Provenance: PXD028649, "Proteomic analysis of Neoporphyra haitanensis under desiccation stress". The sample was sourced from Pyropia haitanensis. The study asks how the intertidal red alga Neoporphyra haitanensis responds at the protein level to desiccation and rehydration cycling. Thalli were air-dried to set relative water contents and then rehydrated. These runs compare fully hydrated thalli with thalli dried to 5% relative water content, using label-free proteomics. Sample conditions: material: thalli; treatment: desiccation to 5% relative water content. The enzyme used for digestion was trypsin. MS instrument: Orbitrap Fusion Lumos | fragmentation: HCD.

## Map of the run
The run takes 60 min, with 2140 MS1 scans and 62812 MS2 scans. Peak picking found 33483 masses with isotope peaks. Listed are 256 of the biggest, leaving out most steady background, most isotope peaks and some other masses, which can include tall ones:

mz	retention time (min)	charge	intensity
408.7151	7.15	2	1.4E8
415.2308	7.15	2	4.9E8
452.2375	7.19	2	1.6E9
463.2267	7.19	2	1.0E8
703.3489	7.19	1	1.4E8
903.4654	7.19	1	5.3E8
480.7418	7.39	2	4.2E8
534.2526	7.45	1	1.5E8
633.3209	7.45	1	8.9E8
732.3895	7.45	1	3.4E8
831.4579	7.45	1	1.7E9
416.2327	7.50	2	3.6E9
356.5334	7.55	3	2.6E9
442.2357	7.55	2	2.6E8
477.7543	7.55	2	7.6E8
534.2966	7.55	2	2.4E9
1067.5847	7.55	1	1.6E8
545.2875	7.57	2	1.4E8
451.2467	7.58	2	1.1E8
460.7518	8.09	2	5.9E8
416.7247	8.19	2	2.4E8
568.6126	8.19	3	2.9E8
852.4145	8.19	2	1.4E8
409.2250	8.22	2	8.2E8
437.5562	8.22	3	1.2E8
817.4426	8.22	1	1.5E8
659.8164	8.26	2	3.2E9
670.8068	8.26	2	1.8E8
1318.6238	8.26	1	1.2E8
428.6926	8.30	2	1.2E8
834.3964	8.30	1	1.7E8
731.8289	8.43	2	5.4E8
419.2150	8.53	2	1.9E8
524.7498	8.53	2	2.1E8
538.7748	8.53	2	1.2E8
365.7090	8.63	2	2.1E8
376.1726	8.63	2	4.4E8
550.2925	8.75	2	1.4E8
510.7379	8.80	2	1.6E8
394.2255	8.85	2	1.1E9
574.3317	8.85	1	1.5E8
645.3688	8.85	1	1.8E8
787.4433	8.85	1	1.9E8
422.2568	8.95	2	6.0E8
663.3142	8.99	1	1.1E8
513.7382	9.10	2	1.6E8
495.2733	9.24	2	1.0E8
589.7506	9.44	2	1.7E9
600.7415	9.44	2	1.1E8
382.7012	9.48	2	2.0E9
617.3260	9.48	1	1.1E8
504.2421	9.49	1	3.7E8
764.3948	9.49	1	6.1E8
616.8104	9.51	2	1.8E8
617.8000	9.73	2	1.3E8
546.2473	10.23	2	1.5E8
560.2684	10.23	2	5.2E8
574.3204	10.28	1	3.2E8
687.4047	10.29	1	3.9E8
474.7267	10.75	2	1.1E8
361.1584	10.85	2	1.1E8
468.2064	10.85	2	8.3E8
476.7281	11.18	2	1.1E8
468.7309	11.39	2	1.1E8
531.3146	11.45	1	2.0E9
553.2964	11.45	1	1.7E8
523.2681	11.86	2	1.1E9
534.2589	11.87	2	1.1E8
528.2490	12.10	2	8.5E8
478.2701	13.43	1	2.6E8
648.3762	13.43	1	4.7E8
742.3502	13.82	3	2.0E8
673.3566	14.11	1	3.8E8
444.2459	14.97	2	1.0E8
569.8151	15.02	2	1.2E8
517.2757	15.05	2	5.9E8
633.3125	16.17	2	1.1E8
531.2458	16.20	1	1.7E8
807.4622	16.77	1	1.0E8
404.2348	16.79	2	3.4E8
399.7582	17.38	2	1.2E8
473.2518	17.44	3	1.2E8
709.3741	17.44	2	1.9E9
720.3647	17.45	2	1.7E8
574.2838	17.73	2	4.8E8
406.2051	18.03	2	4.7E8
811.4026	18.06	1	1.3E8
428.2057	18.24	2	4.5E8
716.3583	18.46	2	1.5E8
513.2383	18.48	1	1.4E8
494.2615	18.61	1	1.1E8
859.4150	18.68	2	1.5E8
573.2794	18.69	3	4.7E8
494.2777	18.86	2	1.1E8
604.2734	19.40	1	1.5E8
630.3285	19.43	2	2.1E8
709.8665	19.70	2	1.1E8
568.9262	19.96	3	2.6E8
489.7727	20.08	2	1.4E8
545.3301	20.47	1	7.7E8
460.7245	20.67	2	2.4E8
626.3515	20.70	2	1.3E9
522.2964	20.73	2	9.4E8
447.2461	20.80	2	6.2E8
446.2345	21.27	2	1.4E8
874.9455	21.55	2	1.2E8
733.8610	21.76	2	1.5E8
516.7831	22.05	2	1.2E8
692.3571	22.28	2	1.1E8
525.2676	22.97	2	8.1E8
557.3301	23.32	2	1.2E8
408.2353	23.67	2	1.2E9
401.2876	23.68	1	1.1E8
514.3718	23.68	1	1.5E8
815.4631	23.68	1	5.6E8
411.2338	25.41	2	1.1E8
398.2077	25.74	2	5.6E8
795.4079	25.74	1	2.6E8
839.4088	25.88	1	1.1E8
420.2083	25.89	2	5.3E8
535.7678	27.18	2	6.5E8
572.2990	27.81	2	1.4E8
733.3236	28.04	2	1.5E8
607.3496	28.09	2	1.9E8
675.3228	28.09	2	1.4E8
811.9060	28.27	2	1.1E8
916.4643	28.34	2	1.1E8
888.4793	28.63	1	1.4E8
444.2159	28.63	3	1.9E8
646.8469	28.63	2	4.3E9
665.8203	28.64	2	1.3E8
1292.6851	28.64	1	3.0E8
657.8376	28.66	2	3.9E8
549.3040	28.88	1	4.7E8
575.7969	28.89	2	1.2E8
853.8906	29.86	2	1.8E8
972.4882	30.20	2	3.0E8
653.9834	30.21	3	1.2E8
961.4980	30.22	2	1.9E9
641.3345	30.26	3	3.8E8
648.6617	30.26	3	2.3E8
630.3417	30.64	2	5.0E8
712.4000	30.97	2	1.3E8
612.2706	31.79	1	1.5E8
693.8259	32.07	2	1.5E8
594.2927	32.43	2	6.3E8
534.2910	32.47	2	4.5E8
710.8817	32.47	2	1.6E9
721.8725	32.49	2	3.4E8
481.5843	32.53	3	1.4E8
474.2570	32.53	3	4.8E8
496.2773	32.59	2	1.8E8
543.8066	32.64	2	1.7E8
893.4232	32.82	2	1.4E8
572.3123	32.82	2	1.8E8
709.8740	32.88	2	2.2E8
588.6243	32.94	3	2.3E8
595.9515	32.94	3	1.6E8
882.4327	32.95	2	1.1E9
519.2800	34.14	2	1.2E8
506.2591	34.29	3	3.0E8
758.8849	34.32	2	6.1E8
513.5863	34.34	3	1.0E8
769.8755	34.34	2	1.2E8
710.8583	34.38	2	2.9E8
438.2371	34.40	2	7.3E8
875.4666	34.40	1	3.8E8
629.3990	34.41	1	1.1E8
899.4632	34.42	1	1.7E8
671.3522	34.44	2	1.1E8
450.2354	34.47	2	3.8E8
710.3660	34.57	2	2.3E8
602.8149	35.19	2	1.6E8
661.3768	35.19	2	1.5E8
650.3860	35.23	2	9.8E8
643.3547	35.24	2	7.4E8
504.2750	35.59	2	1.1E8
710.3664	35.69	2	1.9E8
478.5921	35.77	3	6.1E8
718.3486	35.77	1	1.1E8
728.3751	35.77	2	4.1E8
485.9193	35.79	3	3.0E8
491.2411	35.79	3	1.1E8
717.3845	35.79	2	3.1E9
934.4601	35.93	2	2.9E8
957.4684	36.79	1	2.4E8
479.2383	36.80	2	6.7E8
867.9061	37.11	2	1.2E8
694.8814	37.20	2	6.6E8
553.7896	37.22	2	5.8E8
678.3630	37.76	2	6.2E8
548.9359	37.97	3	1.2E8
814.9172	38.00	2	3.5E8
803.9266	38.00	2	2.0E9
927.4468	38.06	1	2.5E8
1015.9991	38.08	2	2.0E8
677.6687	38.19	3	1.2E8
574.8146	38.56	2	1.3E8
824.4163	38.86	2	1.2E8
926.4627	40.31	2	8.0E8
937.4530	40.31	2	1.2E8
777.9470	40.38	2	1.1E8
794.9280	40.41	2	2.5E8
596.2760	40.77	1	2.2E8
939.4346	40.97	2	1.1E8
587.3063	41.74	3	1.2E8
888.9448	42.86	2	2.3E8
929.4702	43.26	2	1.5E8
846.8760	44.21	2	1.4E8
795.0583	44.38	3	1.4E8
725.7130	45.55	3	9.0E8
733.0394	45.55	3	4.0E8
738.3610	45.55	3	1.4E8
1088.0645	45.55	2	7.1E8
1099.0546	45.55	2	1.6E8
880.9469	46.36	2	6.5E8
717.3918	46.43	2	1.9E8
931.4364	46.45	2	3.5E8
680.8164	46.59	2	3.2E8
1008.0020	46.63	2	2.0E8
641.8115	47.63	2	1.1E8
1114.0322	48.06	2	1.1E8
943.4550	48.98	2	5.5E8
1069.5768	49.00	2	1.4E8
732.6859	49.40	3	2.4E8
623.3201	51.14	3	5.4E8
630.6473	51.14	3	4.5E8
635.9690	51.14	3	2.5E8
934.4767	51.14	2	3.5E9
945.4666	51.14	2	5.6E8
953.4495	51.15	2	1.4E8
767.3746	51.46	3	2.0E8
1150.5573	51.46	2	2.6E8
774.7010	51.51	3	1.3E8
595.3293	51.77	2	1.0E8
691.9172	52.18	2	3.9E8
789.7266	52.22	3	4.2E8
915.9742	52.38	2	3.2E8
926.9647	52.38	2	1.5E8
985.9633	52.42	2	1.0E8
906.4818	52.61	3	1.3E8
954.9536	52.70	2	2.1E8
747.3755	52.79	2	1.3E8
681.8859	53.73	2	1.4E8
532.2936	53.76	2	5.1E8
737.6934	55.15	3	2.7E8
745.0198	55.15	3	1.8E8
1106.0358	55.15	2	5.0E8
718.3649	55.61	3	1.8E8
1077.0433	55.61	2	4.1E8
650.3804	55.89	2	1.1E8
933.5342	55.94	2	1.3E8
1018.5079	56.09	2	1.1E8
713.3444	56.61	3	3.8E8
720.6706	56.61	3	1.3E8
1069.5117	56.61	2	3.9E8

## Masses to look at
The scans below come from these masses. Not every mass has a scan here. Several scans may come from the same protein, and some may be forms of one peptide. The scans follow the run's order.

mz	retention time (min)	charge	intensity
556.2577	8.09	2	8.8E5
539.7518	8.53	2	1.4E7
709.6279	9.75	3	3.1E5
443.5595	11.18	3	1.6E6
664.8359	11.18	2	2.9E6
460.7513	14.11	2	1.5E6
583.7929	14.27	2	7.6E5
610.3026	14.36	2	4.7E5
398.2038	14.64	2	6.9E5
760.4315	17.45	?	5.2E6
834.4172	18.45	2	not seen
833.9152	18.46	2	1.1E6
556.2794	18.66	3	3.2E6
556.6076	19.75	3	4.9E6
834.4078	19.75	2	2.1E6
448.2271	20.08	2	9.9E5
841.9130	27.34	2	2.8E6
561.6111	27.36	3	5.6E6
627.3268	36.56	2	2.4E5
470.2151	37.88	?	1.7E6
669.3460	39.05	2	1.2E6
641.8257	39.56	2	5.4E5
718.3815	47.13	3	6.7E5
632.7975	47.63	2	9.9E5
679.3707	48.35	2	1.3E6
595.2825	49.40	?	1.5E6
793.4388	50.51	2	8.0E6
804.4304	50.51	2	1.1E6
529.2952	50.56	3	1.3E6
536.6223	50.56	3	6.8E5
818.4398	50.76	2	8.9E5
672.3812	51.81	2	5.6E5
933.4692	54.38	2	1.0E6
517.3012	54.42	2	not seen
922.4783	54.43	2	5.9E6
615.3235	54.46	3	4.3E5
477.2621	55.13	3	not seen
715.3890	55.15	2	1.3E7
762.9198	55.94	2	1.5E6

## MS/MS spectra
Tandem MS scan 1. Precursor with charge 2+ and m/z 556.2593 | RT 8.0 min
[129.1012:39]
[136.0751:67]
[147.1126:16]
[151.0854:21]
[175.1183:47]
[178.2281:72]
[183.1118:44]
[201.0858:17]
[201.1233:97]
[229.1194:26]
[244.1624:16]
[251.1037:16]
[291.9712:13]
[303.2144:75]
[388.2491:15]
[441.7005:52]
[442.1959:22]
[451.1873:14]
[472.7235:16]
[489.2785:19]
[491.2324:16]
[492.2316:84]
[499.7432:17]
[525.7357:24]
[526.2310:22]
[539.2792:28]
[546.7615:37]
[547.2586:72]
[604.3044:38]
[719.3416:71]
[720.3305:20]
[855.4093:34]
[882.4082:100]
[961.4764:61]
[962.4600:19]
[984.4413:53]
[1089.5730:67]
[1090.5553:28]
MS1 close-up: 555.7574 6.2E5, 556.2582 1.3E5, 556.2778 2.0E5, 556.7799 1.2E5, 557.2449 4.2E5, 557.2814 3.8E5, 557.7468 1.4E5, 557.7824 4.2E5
Candidates, best first:
1) EVYDDADKR via the M+1 peak [0.99]
Protein: Uncharacterized protein (I4F81_005496, A0ACC3BYI8, Pyropia yezoensis)
Ions assigned:
y7	882.4082
a2	201.1233
y2	303.2144
p-H2O++ iso1	547.2586
y6	719.3416
Imm-Y	136.0751
y7++	441.7005
y1	175.1183
y5	604.3044
p-H2O++	546.7615
b2	229.1194
y4	489.2785
y8++	491.2324

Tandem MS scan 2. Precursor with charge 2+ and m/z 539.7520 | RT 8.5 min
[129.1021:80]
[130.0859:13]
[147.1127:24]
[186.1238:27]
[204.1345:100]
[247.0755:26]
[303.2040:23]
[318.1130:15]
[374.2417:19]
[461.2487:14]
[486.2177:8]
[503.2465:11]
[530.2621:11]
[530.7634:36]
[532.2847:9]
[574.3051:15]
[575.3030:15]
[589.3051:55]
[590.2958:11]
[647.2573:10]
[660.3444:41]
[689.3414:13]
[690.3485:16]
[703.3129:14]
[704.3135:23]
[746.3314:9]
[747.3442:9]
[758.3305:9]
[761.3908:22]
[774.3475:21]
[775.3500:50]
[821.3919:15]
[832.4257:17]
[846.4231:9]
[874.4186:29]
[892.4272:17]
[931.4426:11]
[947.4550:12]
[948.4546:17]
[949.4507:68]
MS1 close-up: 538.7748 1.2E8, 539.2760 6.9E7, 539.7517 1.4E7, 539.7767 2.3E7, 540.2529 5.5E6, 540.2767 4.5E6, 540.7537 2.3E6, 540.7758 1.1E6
Candidates, best first:
1) MDATAGAAASGR [0.99]
Protein: Uncharacterized protein (I4F81_005154, A0ACC3BY12, Pyropia yezoensis)
Ions assigned:
y7	589.3051
y8	660.3444
b2	247.0755
y9	761.3908
y10	832.4257
b3	318.1130
y5	461.2487
y11	947.4550
y6	532.2847
Likely co-fragmented peptide: KGAMDAEAVGK, charge 2, m/z 538.77; its peaks: y1 147.1127, b2 186.1238, y2 204.1345, y3 303.2040, y4 374.2417, b7 703.3129, b8 774.3475

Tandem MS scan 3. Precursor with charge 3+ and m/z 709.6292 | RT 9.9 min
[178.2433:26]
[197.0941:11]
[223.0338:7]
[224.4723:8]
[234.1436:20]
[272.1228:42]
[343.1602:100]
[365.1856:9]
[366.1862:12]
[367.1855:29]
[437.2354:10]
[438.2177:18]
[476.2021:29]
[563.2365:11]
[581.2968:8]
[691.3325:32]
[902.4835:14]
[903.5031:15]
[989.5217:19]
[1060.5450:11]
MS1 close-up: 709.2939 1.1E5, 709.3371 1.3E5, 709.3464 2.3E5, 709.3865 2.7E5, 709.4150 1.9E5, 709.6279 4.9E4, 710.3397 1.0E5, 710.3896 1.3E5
Candidates, best first: not identified

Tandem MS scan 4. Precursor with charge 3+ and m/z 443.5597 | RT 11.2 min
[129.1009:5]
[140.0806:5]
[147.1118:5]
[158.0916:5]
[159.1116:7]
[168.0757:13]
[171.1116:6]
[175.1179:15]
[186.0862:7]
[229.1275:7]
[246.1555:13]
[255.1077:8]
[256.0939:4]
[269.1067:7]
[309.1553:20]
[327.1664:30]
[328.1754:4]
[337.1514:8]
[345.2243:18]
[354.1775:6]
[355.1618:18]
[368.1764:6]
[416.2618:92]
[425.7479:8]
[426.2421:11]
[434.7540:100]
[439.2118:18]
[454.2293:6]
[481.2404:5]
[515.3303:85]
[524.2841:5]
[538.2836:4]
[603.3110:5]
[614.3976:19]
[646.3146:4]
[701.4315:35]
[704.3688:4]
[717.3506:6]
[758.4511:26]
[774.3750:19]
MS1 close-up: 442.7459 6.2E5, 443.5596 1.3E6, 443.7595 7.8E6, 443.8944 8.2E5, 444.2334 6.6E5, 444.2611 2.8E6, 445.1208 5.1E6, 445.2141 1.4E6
Candidates, best first:
1) HMVAVSTNADGVK [0.90]
Protein: Uncharacterized protein (I4F81_005154, A0ACC3BY12, Pyropia yezoensis)
Ions assigned:
y8-NH3	774.3750
b4	439.2118
b2	269.1067
b3	368.1764
y6	603.3110
y1-H2O	129.1009
y1	147.1118
b5	538.2836
y7	704.3688

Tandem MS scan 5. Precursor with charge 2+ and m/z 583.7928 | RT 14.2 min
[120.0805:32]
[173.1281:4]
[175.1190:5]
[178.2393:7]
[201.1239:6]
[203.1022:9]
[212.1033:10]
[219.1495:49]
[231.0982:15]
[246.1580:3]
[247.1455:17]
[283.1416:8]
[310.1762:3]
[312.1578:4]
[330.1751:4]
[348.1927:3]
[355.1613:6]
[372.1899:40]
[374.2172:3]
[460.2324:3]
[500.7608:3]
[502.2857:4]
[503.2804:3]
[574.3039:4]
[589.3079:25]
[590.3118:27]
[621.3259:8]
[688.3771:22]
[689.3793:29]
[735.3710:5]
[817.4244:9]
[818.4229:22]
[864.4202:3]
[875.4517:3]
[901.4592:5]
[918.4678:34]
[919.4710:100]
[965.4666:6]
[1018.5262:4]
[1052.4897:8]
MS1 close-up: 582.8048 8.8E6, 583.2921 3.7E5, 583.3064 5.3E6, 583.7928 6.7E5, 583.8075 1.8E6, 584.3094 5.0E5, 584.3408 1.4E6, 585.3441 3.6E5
Candidates, best first:
1) ISTENPDVYK via the M+1 peak [0.90]
Protein: Uncharacterized protein (I4F81_005496, A0ACC3BYI8, Pyropia yezoensis)
Ions assigned:
y9	1052.4897
y5	621.3259
b2	201.1239
y8	965.4666
y6	735.3710
a2	173.1281
y7	864.4202
y2	310.1762

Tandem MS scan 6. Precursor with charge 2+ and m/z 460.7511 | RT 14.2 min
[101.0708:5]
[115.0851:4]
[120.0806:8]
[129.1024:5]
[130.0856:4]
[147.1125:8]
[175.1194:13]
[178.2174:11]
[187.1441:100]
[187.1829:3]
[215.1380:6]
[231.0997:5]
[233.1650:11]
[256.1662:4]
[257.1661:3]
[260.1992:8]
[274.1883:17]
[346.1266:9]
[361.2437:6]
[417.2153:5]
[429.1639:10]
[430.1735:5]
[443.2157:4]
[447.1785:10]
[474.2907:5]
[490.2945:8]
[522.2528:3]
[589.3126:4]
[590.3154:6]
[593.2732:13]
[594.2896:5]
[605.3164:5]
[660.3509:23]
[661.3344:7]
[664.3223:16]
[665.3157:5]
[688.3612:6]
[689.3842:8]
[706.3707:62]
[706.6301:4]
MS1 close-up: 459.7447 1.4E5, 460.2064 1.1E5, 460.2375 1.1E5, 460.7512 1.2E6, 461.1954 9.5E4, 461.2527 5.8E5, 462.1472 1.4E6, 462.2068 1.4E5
Candidates, best first:
1) TITDETLK [0.95]
Protein: Uncharacterized protein (I4F81_010660, A0ACC3CDU2, Pyropia yezoensis)
Ions assigned:
a2	187.1441
y6	706.3707
TDE internal	346.1266
y4	490.2945
y2	260.1992
y1	147.1125
b2	215.1380
y6-H2O	688.3612
y3	361.2437
ET internal	231.0997
y1-H2O	129.1024
y5	605.3164
y1-NH3	130.0856

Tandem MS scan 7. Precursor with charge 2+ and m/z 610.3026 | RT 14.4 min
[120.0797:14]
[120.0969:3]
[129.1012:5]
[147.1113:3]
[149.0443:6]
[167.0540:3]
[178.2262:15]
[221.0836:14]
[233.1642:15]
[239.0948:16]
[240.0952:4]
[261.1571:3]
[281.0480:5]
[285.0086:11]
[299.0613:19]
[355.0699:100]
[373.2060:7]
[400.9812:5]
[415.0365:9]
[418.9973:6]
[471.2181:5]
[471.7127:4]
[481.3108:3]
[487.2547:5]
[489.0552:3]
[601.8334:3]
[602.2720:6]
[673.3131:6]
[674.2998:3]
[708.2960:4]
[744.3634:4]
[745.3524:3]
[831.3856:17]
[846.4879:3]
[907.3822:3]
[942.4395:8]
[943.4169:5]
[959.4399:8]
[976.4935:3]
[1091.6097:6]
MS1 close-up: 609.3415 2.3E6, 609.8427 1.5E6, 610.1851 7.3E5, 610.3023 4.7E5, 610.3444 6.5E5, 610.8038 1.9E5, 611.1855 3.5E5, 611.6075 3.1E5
Candidates, best first:
1) LFQSAADNPEK [0.99]
Protein: Uncharacterized protein (I4F81_000807, A0ACC3BJS5, Pyropia yezoensis)
Ions assigned:
y8	831.3856
a2	233.1642
Imm-F	120.0797
y9	959.4399
y3	373.2060
y6	673.3131
y5	602.2720
y9-H2O++	471.2181
y4	487.2547
y1-H2O	129.1012
y7	744.3634
y9-NH3++	471.7127
b2	261.1571
y1	147.1113

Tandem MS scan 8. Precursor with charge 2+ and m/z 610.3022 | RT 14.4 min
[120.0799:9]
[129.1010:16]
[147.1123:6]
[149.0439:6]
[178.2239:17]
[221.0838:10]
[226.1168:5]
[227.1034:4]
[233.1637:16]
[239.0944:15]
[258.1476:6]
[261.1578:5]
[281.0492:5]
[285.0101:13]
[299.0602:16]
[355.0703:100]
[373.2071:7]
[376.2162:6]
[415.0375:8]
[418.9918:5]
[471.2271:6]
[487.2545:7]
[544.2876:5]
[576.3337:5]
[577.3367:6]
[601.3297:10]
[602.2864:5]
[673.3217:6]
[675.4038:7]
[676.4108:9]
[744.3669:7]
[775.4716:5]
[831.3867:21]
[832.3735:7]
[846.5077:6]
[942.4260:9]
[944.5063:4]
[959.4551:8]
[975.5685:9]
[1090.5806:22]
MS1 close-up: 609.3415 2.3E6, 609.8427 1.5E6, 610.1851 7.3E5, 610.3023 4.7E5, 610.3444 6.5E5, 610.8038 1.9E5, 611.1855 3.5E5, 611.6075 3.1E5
The same precursor as scan 7 and at about the same time. The peaks in common include scan 7's y1, y3, y4, y5, y6, y7, y8 and y9.
Candidates, best first:
1) LFQSAADNPEK [0.99]
Protein: Uncharacterized protein (I4F81_000807, A0ACC3BJS5, Pyropia yezoensis)
Ions assigned:
y8	831.3867
a2	233.1637
y9-NH3	942.4260
Imm-F	120.0799
y9	959.4551
y4	487.2545
y3	373.2071
y7	744.3669
y9-H2O++	471.2271
y1	147.1123
y2-H2O	258.1476
y6	673.3217
y5	602.2864
b2	261.1578

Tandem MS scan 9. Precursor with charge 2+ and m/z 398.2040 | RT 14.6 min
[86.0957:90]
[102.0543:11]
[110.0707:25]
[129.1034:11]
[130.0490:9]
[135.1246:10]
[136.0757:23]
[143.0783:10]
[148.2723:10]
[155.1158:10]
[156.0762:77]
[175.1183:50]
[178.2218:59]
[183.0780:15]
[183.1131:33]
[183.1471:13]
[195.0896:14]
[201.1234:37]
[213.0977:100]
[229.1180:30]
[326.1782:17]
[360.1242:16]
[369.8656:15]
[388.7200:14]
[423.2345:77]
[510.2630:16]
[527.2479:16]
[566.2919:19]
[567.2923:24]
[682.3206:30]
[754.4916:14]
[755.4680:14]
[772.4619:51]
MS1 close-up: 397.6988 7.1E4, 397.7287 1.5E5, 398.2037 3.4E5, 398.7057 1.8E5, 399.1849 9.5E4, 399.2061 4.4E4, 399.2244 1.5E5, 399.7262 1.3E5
Candidates, best first:
1) LDGSPLGH [0.99]
Protein: Uncharacterized protein (I4F81_005154, A0ACC3BY12, Pyropia yezoensis)
Ions assigned:
y2	213.0977
Imm-L/I	86.0957
y1	156.0762
y4	423.2345
a2	201.1234
b2	229.1180
y7	682.3206
Imm-H	110.0707
y6	567.2923
y3	326.1782
y5	510.2630

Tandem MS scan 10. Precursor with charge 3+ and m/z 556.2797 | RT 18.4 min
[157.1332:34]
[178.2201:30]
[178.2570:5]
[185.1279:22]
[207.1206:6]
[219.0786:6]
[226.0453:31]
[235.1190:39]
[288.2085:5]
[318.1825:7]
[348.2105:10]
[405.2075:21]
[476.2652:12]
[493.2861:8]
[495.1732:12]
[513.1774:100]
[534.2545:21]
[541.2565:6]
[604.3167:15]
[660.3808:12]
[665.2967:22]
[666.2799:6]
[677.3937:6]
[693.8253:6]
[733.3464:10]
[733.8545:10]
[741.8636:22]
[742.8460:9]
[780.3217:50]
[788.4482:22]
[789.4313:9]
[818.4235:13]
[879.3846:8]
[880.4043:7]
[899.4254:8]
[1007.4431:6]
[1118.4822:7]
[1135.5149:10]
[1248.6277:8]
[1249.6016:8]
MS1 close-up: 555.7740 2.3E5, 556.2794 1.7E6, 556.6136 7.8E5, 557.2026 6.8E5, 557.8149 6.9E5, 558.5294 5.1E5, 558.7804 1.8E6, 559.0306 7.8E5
Candidates, best first:
1) LAPHIQQVDMESNGK [0.99]
Protein: Uncharacterized protein (I4F81_005154, A0ACC3BY12, Pyropia yezoensis)
Ions assigned:
y7	780.3217
PH internal	235.1190
a2	157.1332
y6	665.2967
b2	185.1279
b7	788.4482
y13++	741.8636
y4	405.2075
y5	534.2545
PHIQ internal	476.2652
b6	660.3808
y13-NH3++ iso1	733.8545
y10	1135.5149
y13-NH3++	733.3464
y8	879.3846
y10-NH3	1118.4822
y3	318.1825
y9	1007.4431

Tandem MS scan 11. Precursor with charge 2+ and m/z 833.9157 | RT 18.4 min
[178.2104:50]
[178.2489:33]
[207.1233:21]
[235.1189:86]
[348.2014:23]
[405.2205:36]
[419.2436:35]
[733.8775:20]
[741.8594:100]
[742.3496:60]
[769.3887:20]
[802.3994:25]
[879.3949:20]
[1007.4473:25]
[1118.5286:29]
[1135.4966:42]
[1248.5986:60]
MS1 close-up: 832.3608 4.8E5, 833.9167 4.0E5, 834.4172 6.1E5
The same neutral mass as scan 10, at another charge and at about the same time. The peaks in common include scan 10's y8, y9 and y13++.
Candidates, best first:
1) LAPHIQQVDMESNGK [0.90]
Protein: Uncharacterized protein (I4F81_005154, A0ACC3BY12, Pyropia yezoensis)
Ions assigned:
y13++	741.8594
PH internal	235.1189
y11	1248.5986
b4	419.2436
y9	1007.4473
y8	879.3949

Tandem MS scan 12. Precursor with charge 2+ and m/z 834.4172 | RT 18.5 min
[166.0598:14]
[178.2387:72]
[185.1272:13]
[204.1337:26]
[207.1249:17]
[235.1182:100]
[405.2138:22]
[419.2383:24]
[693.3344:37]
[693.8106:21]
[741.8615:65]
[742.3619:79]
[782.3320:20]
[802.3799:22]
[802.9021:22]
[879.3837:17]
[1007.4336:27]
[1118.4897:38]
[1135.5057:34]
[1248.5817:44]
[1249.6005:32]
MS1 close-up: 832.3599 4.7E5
Candidates, best first:
1) LAPHIQQVDMESNGK via the M+1 peak [0.99]
Protein: Uncharacterized protein (I4F81_005154, A0ACC3BY12, Pyropia yezoensis)
Ions assigned:
PH internal	235.1182
y13++ iso1	742.3619
y13++	741.8615
y11	1248.5817
y10-NH3	1118.4897
y12++	693.3344
y10	1135.5057
y9	1007.4336
y2	204.1337
b4	419.2383
y4	405.2138
y8	879.3837
PH-CO internal	207.1249
b2	185.1272

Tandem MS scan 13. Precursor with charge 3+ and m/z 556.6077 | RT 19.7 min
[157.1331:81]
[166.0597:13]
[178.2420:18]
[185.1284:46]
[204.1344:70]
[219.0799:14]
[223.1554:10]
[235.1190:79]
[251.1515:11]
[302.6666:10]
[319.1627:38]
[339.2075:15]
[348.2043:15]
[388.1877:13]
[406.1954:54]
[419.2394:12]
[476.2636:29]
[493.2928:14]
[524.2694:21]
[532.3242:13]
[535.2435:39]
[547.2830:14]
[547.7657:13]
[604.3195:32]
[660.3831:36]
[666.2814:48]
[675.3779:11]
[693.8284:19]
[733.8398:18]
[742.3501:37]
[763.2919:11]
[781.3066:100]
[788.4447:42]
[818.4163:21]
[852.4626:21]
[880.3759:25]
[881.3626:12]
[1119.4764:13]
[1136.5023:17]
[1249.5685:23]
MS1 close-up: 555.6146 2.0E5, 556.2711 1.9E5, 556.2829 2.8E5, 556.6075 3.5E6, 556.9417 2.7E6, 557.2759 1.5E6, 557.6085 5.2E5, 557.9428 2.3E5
Compared with scan 10, this peptide measures about 0.98 Da heavier. Recurring here: that scan's b2, b6 and b7. Shifted by that mass: that scan's y3 to 319.1627, y4 to 406.1954, y5 to 535.2435, y6 to 666.2814, y7 to 781.3066.
Candidates, best first:
1) LAPHIQQVDMESN[+0.9840]GK [0.99]
Protein: Uncharacterized protein (I4F81_005154, A0ACC3BY12, Pyropia yezoensis)
Ions assigned:
y7	781.3066
a2	157.1331
PH internal	235.1190
y2	204.1344
y4	406.1954
y6	666.2814
b2	185.1284
b7	788.4447
y5	535.2435
y3	319.1627
y13++	742.3501
b6	660.3831
PHIQQ internal	604.3195
PHIQ internal	476.2636
y8	880.3759
y11	1249.5685
y12++	693.8284
y13-NH3++	733.8398
y10	1136.5023
PHI internal	348.2043
y4-H2O	388.1877
y10-NH3	1119.4764
b5	532.3242
b4	419.2394
y7-H2O	763.2919
HI internal	251.1515
HI-CO internal	223.1554

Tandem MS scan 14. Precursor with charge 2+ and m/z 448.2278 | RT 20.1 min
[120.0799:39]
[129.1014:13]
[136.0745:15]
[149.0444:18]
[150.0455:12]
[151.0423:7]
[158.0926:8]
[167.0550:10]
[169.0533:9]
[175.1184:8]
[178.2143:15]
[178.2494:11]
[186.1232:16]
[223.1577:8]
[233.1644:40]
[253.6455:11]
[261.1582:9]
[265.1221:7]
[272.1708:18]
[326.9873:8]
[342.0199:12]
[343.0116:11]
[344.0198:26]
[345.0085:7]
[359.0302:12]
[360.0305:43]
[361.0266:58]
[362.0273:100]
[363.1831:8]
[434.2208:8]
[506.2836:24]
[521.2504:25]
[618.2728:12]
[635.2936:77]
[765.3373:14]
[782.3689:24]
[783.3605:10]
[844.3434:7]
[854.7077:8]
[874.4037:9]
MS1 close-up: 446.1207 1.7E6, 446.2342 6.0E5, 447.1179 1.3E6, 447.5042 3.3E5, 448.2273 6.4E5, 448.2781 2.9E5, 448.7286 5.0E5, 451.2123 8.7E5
Candidates, best first:
1) LFNSAMGR [0.99]
Protein: Uncharacterized protein (I4F81_003490, A0ACC3BT72, Pyropia yezoensis)
Ions assigned:
y6	635.2936
a2	233.1644
Imm-F	120.0799
y5	521.2504
y7	782.3689
y7-NH3	765.3373
y6-NH3	618.2728
b2	261.1582
y3	363.1831
y4	434.2208
y1	175.1184
y1-NH3	158.0926

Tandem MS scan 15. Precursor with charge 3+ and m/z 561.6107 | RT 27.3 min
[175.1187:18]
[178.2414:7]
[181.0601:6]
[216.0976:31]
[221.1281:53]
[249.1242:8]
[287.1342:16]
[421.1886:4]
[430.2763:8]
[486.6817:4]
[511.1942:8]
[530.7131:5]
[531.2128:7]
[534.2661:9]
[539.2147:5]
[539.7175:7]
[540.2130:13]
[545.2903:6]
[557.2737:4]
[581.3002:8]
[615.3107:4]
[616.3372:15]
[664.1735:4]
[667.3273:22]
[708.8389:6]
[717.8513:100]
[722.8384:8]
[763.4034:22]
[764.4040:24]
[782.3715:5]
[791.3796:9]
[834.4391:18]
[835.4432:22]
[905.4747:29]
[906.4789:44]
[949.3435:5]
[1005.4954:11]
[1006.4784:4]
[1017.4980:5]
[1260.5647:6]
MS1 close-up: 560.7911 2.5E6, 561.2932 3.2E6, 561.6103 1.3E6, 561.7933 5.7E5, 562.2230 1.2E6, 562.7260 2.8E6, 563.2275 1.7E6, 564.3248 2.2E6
Candidates, best first:
1) TFTGDRPSSSILMDR [0.99]
Protein: Uncharacterized protein (I4F81_005154, A0ACC3BY12, Pyropia yezoensis)
Ions assigned:
y13++	717.8513
a2	221.1281
y12++	667.3273
y1	175.1187
y9	1005.4954
y4	534.2661
y14++	791.3796
y10++	581.3002
b2	249.1242
y13-H2O++	708.8389
y14-H2O++	782.3715
y3	421.1886

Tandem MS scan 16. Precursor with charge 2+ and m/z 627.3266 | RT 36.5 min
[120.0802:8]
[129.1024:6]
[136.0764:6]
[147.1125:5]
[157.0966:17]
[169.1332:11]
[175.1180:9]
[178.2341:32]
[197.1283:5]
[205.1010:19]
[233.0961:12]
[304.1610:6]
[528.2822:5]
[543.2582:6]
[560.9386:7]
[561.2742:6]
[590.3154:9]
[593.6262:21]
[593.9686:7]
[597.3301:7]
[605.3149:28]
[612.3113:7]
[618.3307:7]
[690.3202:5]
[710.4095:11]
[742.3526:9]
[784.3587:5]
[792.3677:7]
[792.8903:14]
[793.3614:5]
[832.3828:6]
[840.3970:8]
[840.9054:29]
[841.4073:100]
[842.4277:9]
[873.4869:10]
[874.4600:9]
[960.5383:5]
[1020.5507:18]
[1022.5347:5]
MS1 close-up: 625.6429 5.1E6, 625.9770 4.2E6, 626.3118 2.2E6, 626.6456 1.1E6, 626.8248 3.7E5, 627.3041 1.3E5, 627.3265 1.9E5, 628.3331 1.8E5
Candidates, best first:
1) TMFYLHELAK via the M+1 peak [0.99]
Protein: Uncharacterized protein (I4F81_005154, A0ACC3BY12, Pyropia yezoensis)
Ions assigned:
a2	205.1010
y8	1020.5507
b2	233.0961
y6	710.4095
y7	873.4869
Imm-F	120.0802
y5	597.3301
YLHE internal	543.2582
Imm-Y	136.0764
y1-H2O	129.1024
b6	793.3614
y1	147.1125

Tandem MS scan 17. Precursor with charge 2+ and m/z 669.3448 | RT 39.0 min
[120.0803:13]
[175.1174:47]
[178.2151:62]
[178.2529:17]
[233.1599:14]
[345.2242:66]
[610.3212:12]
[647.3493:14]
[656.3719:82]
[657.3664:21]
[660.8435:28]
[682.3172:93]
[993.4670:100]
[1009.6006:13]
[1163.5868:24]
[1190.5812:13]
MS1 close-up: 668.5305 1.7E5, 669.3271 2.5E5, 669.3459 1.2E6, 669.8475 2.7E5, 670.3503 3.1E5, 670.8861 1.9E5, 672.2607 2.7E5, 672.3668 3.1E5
Candidates, best first: no reliable match

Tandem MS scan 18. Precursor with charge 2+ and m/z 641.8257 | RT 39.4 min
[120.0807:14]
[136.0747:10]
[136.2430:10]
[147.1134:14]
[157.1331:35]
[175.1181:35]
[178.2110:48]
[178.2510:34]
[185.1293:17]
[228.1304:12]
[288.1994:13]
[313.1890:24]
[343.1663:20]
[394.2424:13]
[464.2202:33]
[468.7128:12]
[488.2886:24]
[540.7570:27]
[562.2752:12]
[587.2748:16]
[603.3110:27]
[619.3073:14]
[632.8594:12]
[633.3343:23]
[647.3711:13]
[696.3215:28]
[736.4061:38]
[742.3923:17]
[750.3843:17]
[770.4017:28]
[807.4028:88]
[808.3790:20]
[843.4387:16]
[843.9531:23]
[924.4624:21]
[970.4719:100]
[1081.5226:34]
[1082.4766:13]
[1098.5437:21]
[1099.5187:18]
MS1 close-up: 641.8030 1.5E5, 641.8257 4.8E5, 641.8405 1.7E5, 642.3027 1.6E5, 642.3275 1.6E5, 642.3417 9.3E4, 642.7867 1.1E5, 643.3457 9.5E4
Candidates, best first:
1) ALQYGFDVVDR [0.99]
Protein: Uncharacterized protein (I4F81_005154, A0ACC3BY12, Pyropia yezoensis)
Ions assigned:
y8	970.4719
y7	807.4028
y1	175.1181
a2	157.1331
y5	603.3110
y9-H2O++	540.7570
b3	313.1890
y4	488.2886
y9	1098.5437
b2	185.1293
y6	750.3843
Imm-F	120.0807
Imm-Y	136.0747

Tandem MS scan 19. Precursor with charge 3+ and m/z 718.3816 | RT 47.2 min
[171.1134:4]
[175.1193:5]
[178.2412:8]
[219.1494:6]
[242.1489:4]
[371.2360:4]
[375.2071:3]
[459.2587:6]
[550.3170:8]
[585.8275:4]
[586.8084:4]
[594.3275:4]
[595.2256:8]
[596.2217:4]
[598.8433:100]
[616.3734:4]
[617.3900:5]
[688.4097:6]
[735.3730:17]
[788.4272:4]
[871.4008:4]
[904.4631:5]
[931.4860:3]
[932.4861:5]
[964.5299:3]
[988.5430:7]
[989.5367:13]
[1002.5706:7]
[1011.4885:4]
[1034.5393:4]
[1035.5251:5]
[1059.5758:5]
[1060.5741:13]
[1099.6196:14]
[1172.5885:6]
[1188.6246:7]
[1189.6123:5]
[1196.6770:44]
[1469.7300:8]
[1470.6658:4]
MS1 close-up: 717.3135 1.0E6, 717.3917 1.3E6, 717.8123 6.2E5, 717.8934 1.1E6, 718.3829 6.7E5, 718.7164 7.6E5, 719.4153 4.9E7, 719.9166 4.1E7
Candidates, best first:
1) LGLETAVPSLHMSLTGSPGTGK [0.90]
Protein: Uncharacterized protein (I4F81_003490, A0ACC3BT72, Pyropia yezoensis)
Ions assigned:
y15++	735.3730
y15	1469.7300
y5	459.2587
y12	1172.5885
y10	904.4631
y11	1035.5251
b2	171.1134

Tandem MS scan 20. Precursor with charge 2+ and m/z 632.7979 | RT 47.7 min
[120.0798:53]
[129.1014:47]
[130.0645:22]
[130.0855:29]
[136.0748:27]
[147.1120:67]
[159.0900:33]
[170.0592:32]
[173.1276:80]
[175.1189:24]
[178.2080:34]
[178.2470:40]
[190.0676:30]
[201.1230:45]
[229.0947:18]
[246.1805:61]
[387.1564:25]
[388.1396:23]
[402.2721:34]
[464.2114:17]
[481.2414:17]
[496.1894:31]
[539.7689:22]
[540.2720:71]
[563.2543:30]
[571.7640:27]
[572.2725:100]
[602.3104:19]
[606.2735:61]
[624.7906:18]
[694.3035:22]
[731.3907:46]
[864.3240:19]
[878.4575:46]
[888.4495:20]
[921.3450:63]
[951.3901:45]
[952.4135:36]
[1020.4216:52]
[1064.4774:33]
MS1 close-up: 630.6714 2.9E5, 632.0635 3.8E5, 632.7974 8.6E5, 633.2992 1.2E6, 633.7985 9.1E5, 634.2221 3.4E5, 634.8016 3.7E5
Candidates, best first:
1) SLIEQMWDDK [0.75]
Protein: Uncharacterized protein (I4F81_009074, A0ACC3C903, Pyropia yezoensis), if the peptide is right
Ions assigned:
a2	173.1276
y1	147.1120
y1-H2O	129.1014
y7	951.3901
b2	201.1230
Imm-W	159.0900
y8	1064.4774
y4	563.2543
y1-NH3	130.0855

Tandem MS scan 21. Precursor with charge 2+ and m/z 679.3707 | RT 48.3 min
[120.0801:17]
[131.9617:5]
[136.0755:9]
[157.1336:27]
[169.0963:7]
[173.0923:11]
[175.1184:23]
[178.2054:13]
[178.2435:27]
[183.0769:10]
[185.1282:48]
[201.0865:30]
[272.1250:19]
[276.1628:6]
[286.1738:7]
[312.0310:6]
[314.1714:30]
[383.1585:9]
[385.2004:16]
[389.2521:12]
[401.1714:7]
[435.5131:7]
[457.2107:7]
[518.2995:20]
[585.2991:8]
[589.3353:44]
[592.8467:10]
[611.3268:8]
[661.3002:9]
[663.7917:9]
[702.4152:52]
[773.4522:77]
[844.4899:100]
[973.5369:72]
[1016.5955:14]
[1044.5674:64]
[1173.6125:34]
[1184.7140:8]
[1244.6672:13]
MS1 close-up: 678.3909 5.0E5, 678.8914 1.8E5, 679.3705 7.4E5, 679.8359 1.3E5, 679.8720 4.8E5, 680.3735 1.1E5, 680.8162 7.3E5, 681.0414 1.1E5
Candidates, best first:
1) LAEAEAALAELTR [0.99]
Protein: Uncharacterized protein (I4F81_004166, A0ACC3BVE3, Pyropia yezoensis)
Ions assigned:
y8	844.4899
y7	773.4522
y9	973.5369
y10	1044.5674
y6	702.4152
b2	185.1282
y5	589.3353
y11	1173.6125
AE internal	201.0865
b3	314.1714
a2	157.1336
y1	175.1184
y4	518.2995
AEA internal	272.1250
y12	1244.6672
y3	389.2521
AE-CO internal	173.0923
AE-H2O internal	183.0769
b6	585.2991
a3	286.1738
y2	276.1628

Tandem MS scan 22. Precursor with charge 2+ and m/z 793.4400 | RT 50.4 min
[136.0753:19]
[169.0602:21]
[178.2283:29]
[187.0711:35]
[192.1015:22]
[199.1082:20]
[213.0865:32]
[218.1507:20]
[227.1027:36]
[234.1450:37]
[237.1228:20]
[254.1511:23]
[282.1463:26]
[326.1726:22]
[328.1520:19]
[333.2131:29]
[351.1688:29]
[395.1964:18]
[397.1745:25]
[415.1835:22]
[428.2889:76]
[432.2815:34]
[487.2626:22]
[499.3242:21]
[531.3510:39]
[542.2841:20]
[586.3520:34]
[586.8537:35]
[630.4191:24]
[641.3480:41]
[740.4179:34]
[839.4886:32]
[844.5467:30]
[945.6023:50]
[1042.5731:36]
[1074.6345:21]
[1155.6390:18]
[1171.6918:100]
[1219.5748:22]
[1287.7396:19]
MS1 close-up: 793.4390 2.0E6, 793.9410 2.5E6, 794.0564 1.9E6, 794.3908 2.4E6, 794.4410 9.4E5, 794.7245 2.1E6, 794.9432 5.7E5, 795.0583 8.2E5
Candidates, best first:
1) EGLDPETTLVVVVSK [0.99]
Protein: Uncharacterized protein (I4F81_005154, A0ACC3BY12, Pyropia yezoensis)
Ions assigned:
y11	1171.6918
y9	945.6023
PETTLV internal	641.3480
y5	531.3510
y2	234.1450
PE internal	227.1027
y11++ iso1	586.8537
b2	187.0711
y11++	586.3520
y4	432.2815
DP internal	213.0865
y8	844.5467
y3	333.2131
b3-H2O	282.1463
b4-H2O	397.1745
y6	630.4191
LDP internal	326.1726
b4	415.1835
b2-H2O	169.0602
y10	1074.6345
PE-CO internal	199.1082
PETTL internal	542.2841
PET internal	328.1520

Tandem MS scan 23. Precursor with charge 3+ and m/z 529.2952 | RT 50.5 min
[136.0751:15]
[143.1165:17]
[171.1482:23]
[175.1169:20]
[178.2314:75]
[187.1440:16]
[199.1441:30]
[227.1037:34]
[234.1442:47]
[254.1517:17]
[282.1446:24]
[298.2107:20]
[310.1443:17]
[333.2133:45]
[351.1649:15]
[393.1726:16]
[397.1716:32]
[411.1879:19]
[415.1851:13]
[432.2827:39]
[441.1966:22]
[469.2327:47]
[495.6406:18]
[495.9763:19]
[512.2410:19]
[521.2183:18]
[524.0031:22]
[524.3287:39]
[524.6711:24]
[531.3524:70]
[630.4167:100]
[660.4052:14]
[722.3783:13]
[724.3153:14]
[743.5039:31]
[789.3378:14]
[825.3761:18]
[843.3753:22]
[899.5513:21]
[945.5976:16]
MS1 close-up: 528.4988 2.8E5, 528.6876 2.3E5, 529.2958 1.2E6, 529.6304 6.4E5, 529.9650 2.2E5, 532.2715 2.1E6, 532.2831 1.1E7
Same neutral mass as scan 22, at another charge and at about the same time. The peaks in common include that scan's b4, y2, y3, y4, y5, y6 and y9.
Candidates, best first:
1) EGLDPETTLVVVVSK [0.99]
Protein: Uncharacterized protein (I4F81_005154, A0ACC3BY12, Pyropia yezoensis)
Ions assigned:
y6	630.4167
y5	531.3524
y2	234.1442
y3	333.2133
y4	432.2827
PE internal	227.1037
b4-H2O	397.1716
y7	743.5039
VV internal	199.1441
b3-H2O	282.1446
VV-CO internal	171.1482
b8	843.3753
VVV internal	298.2107
b5	512.2410
b8-H2O	825.3761
y9	945.5976
b7-H2O	724.3153
b4	415.1851

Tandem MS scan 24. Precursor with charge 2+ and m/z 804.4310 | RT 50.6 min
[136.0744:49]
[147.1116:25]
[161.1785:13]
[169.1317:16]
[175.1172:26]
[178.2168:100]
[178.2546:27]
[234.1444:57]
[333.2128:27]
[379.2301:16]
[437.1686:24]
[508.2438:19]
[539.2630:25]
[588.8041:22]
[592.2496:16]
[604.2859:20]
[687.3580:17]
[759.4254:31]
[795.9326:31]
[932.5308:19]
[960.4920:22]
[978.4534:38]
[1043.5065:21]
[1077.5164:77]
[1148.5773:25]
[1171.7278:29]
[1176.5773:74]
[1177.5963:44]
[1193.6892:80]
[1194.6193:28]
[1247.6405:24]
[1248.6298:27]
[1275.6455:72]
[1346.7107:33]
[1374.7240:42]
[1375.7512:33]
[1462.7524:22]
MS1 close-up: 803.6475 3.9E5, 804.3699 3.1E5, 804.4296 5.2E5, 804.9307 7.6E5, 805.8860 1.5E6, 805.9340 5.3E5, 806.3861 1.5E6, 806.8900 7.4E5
Relative to scan 22, this peptide measures about 21.98 Da heavier. The peaks in common include that scan's y2 and y3. Shifted by that mass: that scan's y11 to 1193.6892.
Candidates, best first:
1) EGLDPETTLVVVVSK and a sodium ion in place of a proton (+21.982 Da), position not fixed by the fragments [0.90]
Protein: Uncharacterized protein (I4F81_005154, A0ACC3BY12, Pyropia yezoensis)
Ions assigned:
y11	1193.6892
b10	1077.5164
b11	1176.5773
b12	1275.6455
y2	234.1444
b13	1374.7240
b9	978.4534
a13	1346.7107
y3	333.2128
y1	147.1116
a11	1148.5773

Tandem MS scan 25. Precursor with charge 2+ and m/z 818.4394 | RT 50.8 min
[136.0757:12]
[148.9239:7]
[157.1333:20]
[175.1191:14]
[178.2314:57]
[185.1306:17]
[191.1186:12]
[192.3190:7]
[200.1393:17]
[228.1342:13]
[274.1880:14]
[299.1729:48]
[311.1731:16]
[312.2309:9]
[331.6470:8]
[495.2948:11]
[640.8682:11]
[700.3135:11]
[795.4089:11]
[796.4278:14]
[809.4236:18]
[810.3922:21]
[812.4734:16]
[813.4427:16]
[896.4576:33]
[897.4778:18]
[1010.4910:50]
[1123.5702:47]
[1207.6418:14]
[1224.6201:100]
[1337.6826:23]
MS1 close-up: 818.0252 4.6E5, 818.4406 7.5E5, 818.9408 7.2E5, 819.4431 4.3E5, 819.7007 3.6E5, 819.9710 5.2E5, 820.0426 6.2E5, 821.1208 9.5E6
Candidates, best first:
1) AINITLNSFGTELSR [0.99]
Protein: Uncharacterized protein (I4F81_000807, A0ACC3BJS5, Pyropia yezoensis)
Ions assigned:
y11	1224.6201
y9	1010.4910
b3	299.1729
y10	1123.5702
y8	896.4576
y12	1337.6826
a2	157.1333
y7	809.4236
IN-CO internal	200.1393
b2	185.1306
y1	175.1191
IN internal	228.1342
b5-H2O	495.2948

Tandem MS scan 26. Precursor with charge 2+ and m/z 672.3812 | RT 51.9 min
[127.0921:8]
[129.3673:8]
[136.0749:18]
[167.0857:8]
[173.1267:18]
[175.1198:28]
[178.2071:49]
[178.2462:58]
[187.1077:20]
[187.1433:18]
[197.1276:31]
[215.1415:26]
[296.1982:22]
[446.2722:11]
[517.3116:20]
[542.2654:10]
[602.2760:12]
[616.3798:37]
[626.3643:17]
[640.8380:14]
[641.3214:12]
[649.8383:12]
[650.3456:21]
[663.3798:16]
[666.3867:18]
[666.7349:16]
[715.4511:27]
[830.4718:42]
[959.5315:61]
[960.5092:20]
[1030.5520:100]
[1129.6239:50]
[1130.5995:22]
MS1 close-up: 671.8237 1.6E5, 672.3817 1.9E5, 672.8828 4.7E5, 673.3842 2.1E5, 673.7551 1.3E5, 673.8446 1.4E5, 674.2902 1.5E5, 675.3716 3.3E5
Candidates, best first:
1) ITVAEDVVASLAR [0.99]
Protein: Uncharacterized protein (I4F81_001082, A0ACC3BLW9, Pyropia yezoensis)
Ions assigned:
y10	1030.5520
y9	959.5315
y11	1129.6239
y8	830.4718
y6	616.3798
b2-H2O	197.1276
y1	175.1198
y7	715.4511
b2	215.1415
b3-H2O	296.1982
y5	517.3116
a2	187.1433
p-H2O++	663.3798
y4	446.2722

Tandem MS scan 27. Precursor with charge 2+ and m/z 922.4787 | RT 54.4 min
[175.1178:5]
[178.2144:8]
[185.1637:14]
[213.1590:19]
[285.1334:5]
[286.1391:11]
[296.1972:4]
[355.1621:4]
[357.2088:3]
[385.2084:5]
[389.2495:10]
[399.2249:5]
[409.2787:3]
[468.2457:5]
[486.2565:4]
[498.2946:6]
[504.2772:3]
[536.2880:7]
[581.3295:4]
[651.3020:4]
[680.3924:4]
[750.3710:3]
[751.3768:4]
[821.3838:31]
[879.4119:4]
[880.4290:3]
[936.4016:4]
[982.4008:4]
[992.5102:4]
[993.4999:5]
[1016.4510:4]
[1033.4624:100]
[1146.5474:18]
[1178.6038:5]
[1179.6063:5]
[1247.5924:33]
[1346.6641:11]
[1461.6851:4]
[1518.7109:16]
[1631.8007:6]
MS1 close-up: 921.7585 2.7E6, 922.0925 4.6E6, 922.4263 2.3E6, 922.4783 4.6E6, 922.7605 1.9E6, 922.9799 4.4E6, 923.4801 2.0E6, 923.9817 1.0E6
Candidates, best first:
1) VLLGDVTLPDGMEDTLR [0.99]
Protein: Uncharacterized protein (I4F81_009074, A0ACC3C903, Pyropia yezoensis)
Ions assigned:
y9	1033.4624
y11	1247.5924
y7	821.3838
b2	213.1590
y10	1146.5474
y14	1518.7109
a2	185.1637
LGD internal	286.1391
y12	1346.6641
y3	389.2495
b5	498.2946
y15	1631.8007
LGDV internal	385.2084
y1	175.1178
LLGD internal	399.2249
y8	936.4016
y13	1461.6851
b7-H2O	680.3924
y4	504.2772

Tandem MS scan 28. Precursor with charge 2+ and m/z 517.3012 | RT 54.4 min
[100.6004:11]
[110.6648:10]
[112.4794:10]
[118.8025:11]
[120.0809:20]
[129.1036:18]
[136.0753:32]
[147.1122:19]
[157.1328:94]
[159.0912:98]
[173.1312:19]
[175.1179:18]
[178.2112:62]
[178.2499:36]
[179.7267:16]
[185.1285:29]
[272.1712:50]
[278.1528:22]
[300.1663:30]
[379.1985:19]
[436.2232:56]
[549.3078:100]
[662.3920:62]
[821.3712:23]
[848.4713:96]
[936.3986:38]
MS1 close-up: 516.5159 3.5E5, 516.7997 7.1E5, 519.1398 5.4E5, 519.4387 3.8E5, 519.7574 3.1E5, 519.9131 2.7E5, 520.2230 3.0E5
Candidates, best first:
1) ALWILGTMK via the M+1 peak [0.99]
Protein: Uncharacterized protein (I4F81_009074, A0ACC3C903, Pyropia yezoensis)
Ions assigned:
y5	549.3078
Imm-W	159.0912
y7	848.4713
a2	157.1328
y6	662.3920
y4	436.2232
b2	185.1285
y2	278.1528
y3	379.1985
y1	147.1122
y1-H2O	129.1036

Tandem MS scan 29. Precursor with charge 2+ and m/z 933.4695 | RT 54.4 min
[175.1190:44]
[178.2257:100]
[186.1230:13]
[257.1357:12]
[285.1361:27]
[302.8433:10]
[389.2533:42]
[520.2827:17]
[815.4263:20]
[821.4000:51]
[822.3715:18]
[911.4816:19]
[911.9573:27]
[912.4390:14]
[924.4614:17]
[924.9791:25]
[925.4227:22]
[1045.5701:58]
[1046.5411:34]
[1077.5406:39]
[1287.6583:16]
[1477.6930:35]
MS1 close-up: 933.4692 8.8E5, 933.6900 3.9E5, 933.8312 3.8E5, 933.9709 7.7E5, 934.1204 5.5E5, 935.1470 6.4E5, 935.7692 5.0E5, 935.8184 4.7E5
Candidates, best first:
1) VLLGDVTLPDGMEDTLR, carrying a sodium ion in place of a proton (+21.982 Da) at an undetermined site [0.30]
Protein: Uncharacterized protein (I4F81_009074, A0ACC3C903, Pyropia yezoensis), if the peptide is right
Ions assigned:
b10	1045.5701
y7	821.4000
y1	175.1190
y3	389.2533
b14	1477.6930
p-NH3++	924.9791
p-H2O++	924.4614
b5	520.2827

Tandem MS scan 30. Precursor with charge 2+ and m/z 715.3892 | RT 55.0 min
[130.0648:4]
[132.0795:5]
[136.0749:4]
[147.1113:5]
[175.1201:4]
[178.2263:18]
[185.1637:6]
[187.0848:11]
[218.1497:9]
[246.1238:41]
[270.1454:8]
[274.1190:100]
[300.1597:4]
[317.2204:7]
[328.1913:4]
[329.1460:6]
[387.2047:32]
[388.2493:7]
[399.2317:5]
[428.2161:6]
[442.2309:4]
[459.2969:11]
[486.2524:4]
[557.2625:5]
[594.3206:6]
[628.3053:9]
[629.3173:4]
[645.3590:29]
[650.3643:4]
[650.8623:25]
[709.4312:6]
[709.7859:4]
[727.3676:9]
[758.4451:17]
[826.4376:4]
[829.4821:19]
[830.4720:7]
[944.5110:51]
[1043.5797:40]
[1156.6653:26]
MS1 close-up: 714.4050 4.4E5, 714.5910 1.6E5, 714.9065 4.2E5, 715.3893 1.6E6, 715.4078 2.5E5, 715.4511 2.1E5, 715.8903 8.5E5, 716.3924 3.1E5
Candidates, best first:
1) SWLVDALGEAAVAK [0.99]
Protein: Uncharacterized protein (I4F81_005154, A0ACC3BY12, Pyropia yezoensis)
Ions assigned:
b2	274.1190
y10	944.5110
a2	246.1238
y11	1043.5797
b3	387.2047
y7	645.3590
y12	1156.6653
y9	829.4821
y8	758.4451
y5	459.2969
y2	218.1497
y3	317.2204
GEAA internal	329.1460
y1	147.1113
LVD internal	328.1913
DAL internal	300.1597

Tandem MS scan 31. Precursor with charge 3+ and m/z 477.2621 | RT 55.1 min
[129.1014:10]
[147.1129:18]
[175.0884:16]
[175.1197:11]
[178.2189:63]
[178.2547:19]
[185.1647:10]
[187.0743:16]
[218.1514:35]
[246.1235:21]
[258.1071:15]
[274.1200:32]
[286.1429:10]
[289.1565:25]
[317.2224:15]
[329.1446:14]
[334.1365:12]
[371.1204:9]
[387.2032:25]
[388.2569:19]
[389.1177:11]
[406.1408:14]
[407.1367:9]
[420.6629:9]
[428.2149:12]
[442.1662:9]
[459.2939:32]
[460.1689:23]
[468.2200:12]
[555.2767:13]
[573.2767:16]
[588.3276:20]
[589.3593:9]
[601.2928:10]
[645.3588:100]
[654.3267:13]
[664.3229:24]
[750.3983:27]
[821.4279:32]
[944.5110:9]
The same neutral mass as scan 30, at another charge and at about the same time. Recurring here: scan 30's b2, b3, y1, y2, y3, y5, y7 and y10.
Candidates, best first:
1) SWLVDALGEAAVAK [0.99]
Protein: Uncharacterized protein (I4F81_005154, A0ACC3BY12, Pyropia yezoensis)
Ions assigned:
y7	645.3588
y2	218.1514
b2	274.1200
y5	459.2939
b3	387.2032
a2	246.1235
y6	588.3276
y4	388.2569
y1	147.1129
y3	317.2224
GEA internal	258.1071
GEAA internal	329.1446
b6-H2O	654.3267
VDA internal	286.1429
y1-H2O	129.1014
b5	601.2928
y10	944.5110

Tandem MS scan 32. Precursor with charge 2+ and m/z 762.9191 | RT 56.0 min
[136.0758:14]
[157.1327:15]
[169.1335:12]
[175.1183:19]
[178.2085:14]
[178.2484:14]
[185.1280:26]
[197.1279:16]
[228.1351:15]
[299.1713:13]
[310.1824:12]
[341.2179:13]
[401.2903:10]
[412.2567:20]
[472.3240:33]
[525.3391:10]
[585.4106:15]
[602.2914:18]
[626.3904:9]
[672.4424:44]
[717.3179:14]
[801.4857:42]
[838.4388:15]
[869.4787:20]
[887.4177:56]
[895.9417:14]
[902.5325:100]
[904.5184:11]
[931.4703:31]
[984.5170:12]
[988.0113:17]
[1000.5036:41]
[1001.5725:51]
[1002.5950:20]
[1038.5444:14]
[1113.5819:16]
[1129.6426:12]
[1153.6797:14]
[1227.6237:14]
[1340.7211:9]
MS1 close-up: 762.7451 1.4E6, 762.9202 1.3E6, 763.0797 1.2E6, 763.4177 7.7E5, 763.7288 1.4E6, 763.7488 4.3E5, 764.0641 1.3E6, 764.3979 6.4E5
Candidates, best first: unidentified

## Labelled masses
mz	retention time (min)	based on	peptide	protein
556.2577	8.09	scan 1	EVYDDADKR via the M+1 peak	Uncharacterized protein (A0ACC3BYI8)
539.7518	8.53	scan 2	MDATAGAAASGR	Uncharacterized protein (A0ACC3BY12)
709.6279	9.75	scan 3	unassigned	-
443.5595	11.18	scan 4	HMVAVSTNADGVK	Uncharacterized protein (A0ACC3BY12)
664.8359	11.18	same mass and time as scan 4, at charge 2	HMVAVSTNADGVK	Uncharacterized protein (A0ACC3BY12)
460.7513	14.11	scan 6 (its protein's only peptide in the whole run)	TITDETLK	Uncharacterized protein (A0ACC3CDU2) (rests on one peptide)
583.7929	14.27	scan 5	ISTENPDVYK via the M+1 peak	Uncharacterized protein (A0ACC3BYI8)
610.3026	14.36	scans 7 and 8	LFQSAADNPEK	Uncharacterized protein (A0ACC3BJS5)
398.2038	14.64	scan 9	LDGSPLGH	Uncharacterized protein (A0ACC3BY12)
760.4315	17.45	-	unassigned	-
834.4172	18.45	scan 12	LAPHIQQVDMESNGK via the M+1 peak	Uncharacterized protein (A0ACC3BY12)
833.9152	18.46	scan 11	LAPHIQQVDMESNGK	Uncharacterized protein (A0ACC3BY12)
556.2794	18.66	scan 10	LAPHIQQVDMESNGK	Uncharacterized protein (A0ACC3BY12)
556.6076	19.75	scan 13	LAPHIQQVDMESN[+0.9840]GK	Uncharacterized protein (A0ACC3BY12)
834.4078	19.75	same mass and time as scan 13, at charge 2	LAPHIQQVDMESN[+0.9840]GK	Uncharacterized protein (A0ACC3BY12)
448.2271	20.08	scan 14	LFNSAMGR	Uncharacterized protein (A0ACC3BT72)
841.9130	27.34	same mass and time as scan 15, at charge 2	TFTGDRPSSSILMDR	Uncharacterized protein (A0ACC3BY12)
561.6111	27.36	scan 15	TFTGDRPSSSILMDR	Uncharacterized protein (A0ACC3BY12)
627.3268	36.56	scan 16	TMFYLHELAK via the M+1 peak	Uncharacterized protein (A0ACC3BY12)
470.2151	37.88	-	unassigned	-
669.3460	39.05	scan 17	unassigned	-
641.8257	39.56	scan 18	ALQYGFDVVDR	Uncharacterized protein (A0ACC3BY12)
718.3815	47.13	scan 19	LGLETAVPSLHMSLTGSPGTGK	Uncharacterized protein (A0ACC3BT72)
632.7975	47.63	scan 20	SLIEQMWDDK (uncertain)	Uncharacterized protein (A0ACC3C903), if the peptide is right
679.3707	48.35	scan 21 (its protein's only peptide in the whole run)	LAEAEAALAELTR	Uncharacterized protein (A0ACC3BVE3) (rests on one peptide)
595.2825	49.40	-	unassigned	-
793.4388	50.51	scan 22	EGLDPETTLVVVVSK	Uncharacterized protein (A0ACC3BY12)
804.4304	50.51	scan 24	EGLDPETTLVVVVSK plus a sodium ion in place of a proton (+21.982 Da), site not determined	Uncharacterized protein (A0ACC3BY12)
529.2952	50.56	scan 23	EGLDPETTLVVVVSK	Uncharacterized protein (A0ACC3BY12)
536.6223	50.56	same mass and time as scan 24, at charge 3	EGLDPETTLVVVVSK with a sodium ion in place of a proton (+21.982 Da) (unlocalised)	Uncharacterized protein (A0ACC3BY12)
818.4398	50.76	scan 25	AINITLNSFGTELSR	Uncharacterized protein (A0ACC3BJS5)
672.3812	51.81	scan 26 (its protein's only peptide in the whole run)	ITVAEDVVASLAR	Uncharacterized protein (A0ACC3BLW9) (rests on one peptide)
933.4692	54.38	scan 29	VLLGDVTLPDGMEDTLR, carrying a sodium ion in place of a proton (+21.982 Da) at an undetermined site (only a guess)	Uncharacterized protein (A0ACC3C903), if the peptide is right
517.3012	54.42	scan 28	ALWILGTMK via the M+1 peak	Uncharacterized protein (A0ACC3C903)
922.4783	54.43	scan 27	VLLGDVTLPDGMEDTLR	Uncharacterized protein (A0ACC3C903)
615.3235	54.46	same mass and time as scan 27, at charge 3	VLLGDVTLPDGMEDTLR	Uncharacterized protein (A0ACC3C903)
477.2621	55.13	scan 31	SWLVDALGEAAVAK	Uncharacterized protein (A0ACC3BY12)
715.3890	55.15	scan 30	SWLVDALGEAAVAK	Uncharacterized protein (A0ACC3BY12)
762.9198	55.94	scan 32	unassigned	-

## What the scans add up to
- Scans 1 and 5: 2 peptides of Uncharacterized protein (I4F81_005496, A0ACC3BYI8, Pyropia yezoensis). These scans cover residues 91-99 and 103-112 of its 226 residues.
- Scans 2, 4, 9, 10, 11, 12, 13, 15, 16, 18, 22, 23, 24, 30 and 31: 9 peptides of Uncharacterized protein (I4F81_005154, A0ACC3BY12, Pyropia yezoensis). These scans cover residues 67-76, 176-187, 205-219, 235-261, 293-303, 356-370, 374-381 and 470-484 of its 559 residues.
- Scans 7, 8 and 25: 2 peptides of Uncharacterized protein (I4F81_000807, A0ACC3BJS5, Pyropia yezoensis). These scans cover residues 220-234 and 277-287 of its 350 residues.
- Scans 14 and 19: 2 peptides of Uncharacterized protein (I4F81_003490, A0ACC3BT72, Pyropia yezoensis). These scans cover residues 147-168 and 354-361 of its 396 residues.
- Scans 27 and 28: 2 peptides of Uncharacterized protein (I4F81_009074, A0ACC3C903, Pyropia yezoensis). These scans cover residues 395-403 and 442-458 of its 467 residues. Scans 20 and 29 may belong here too.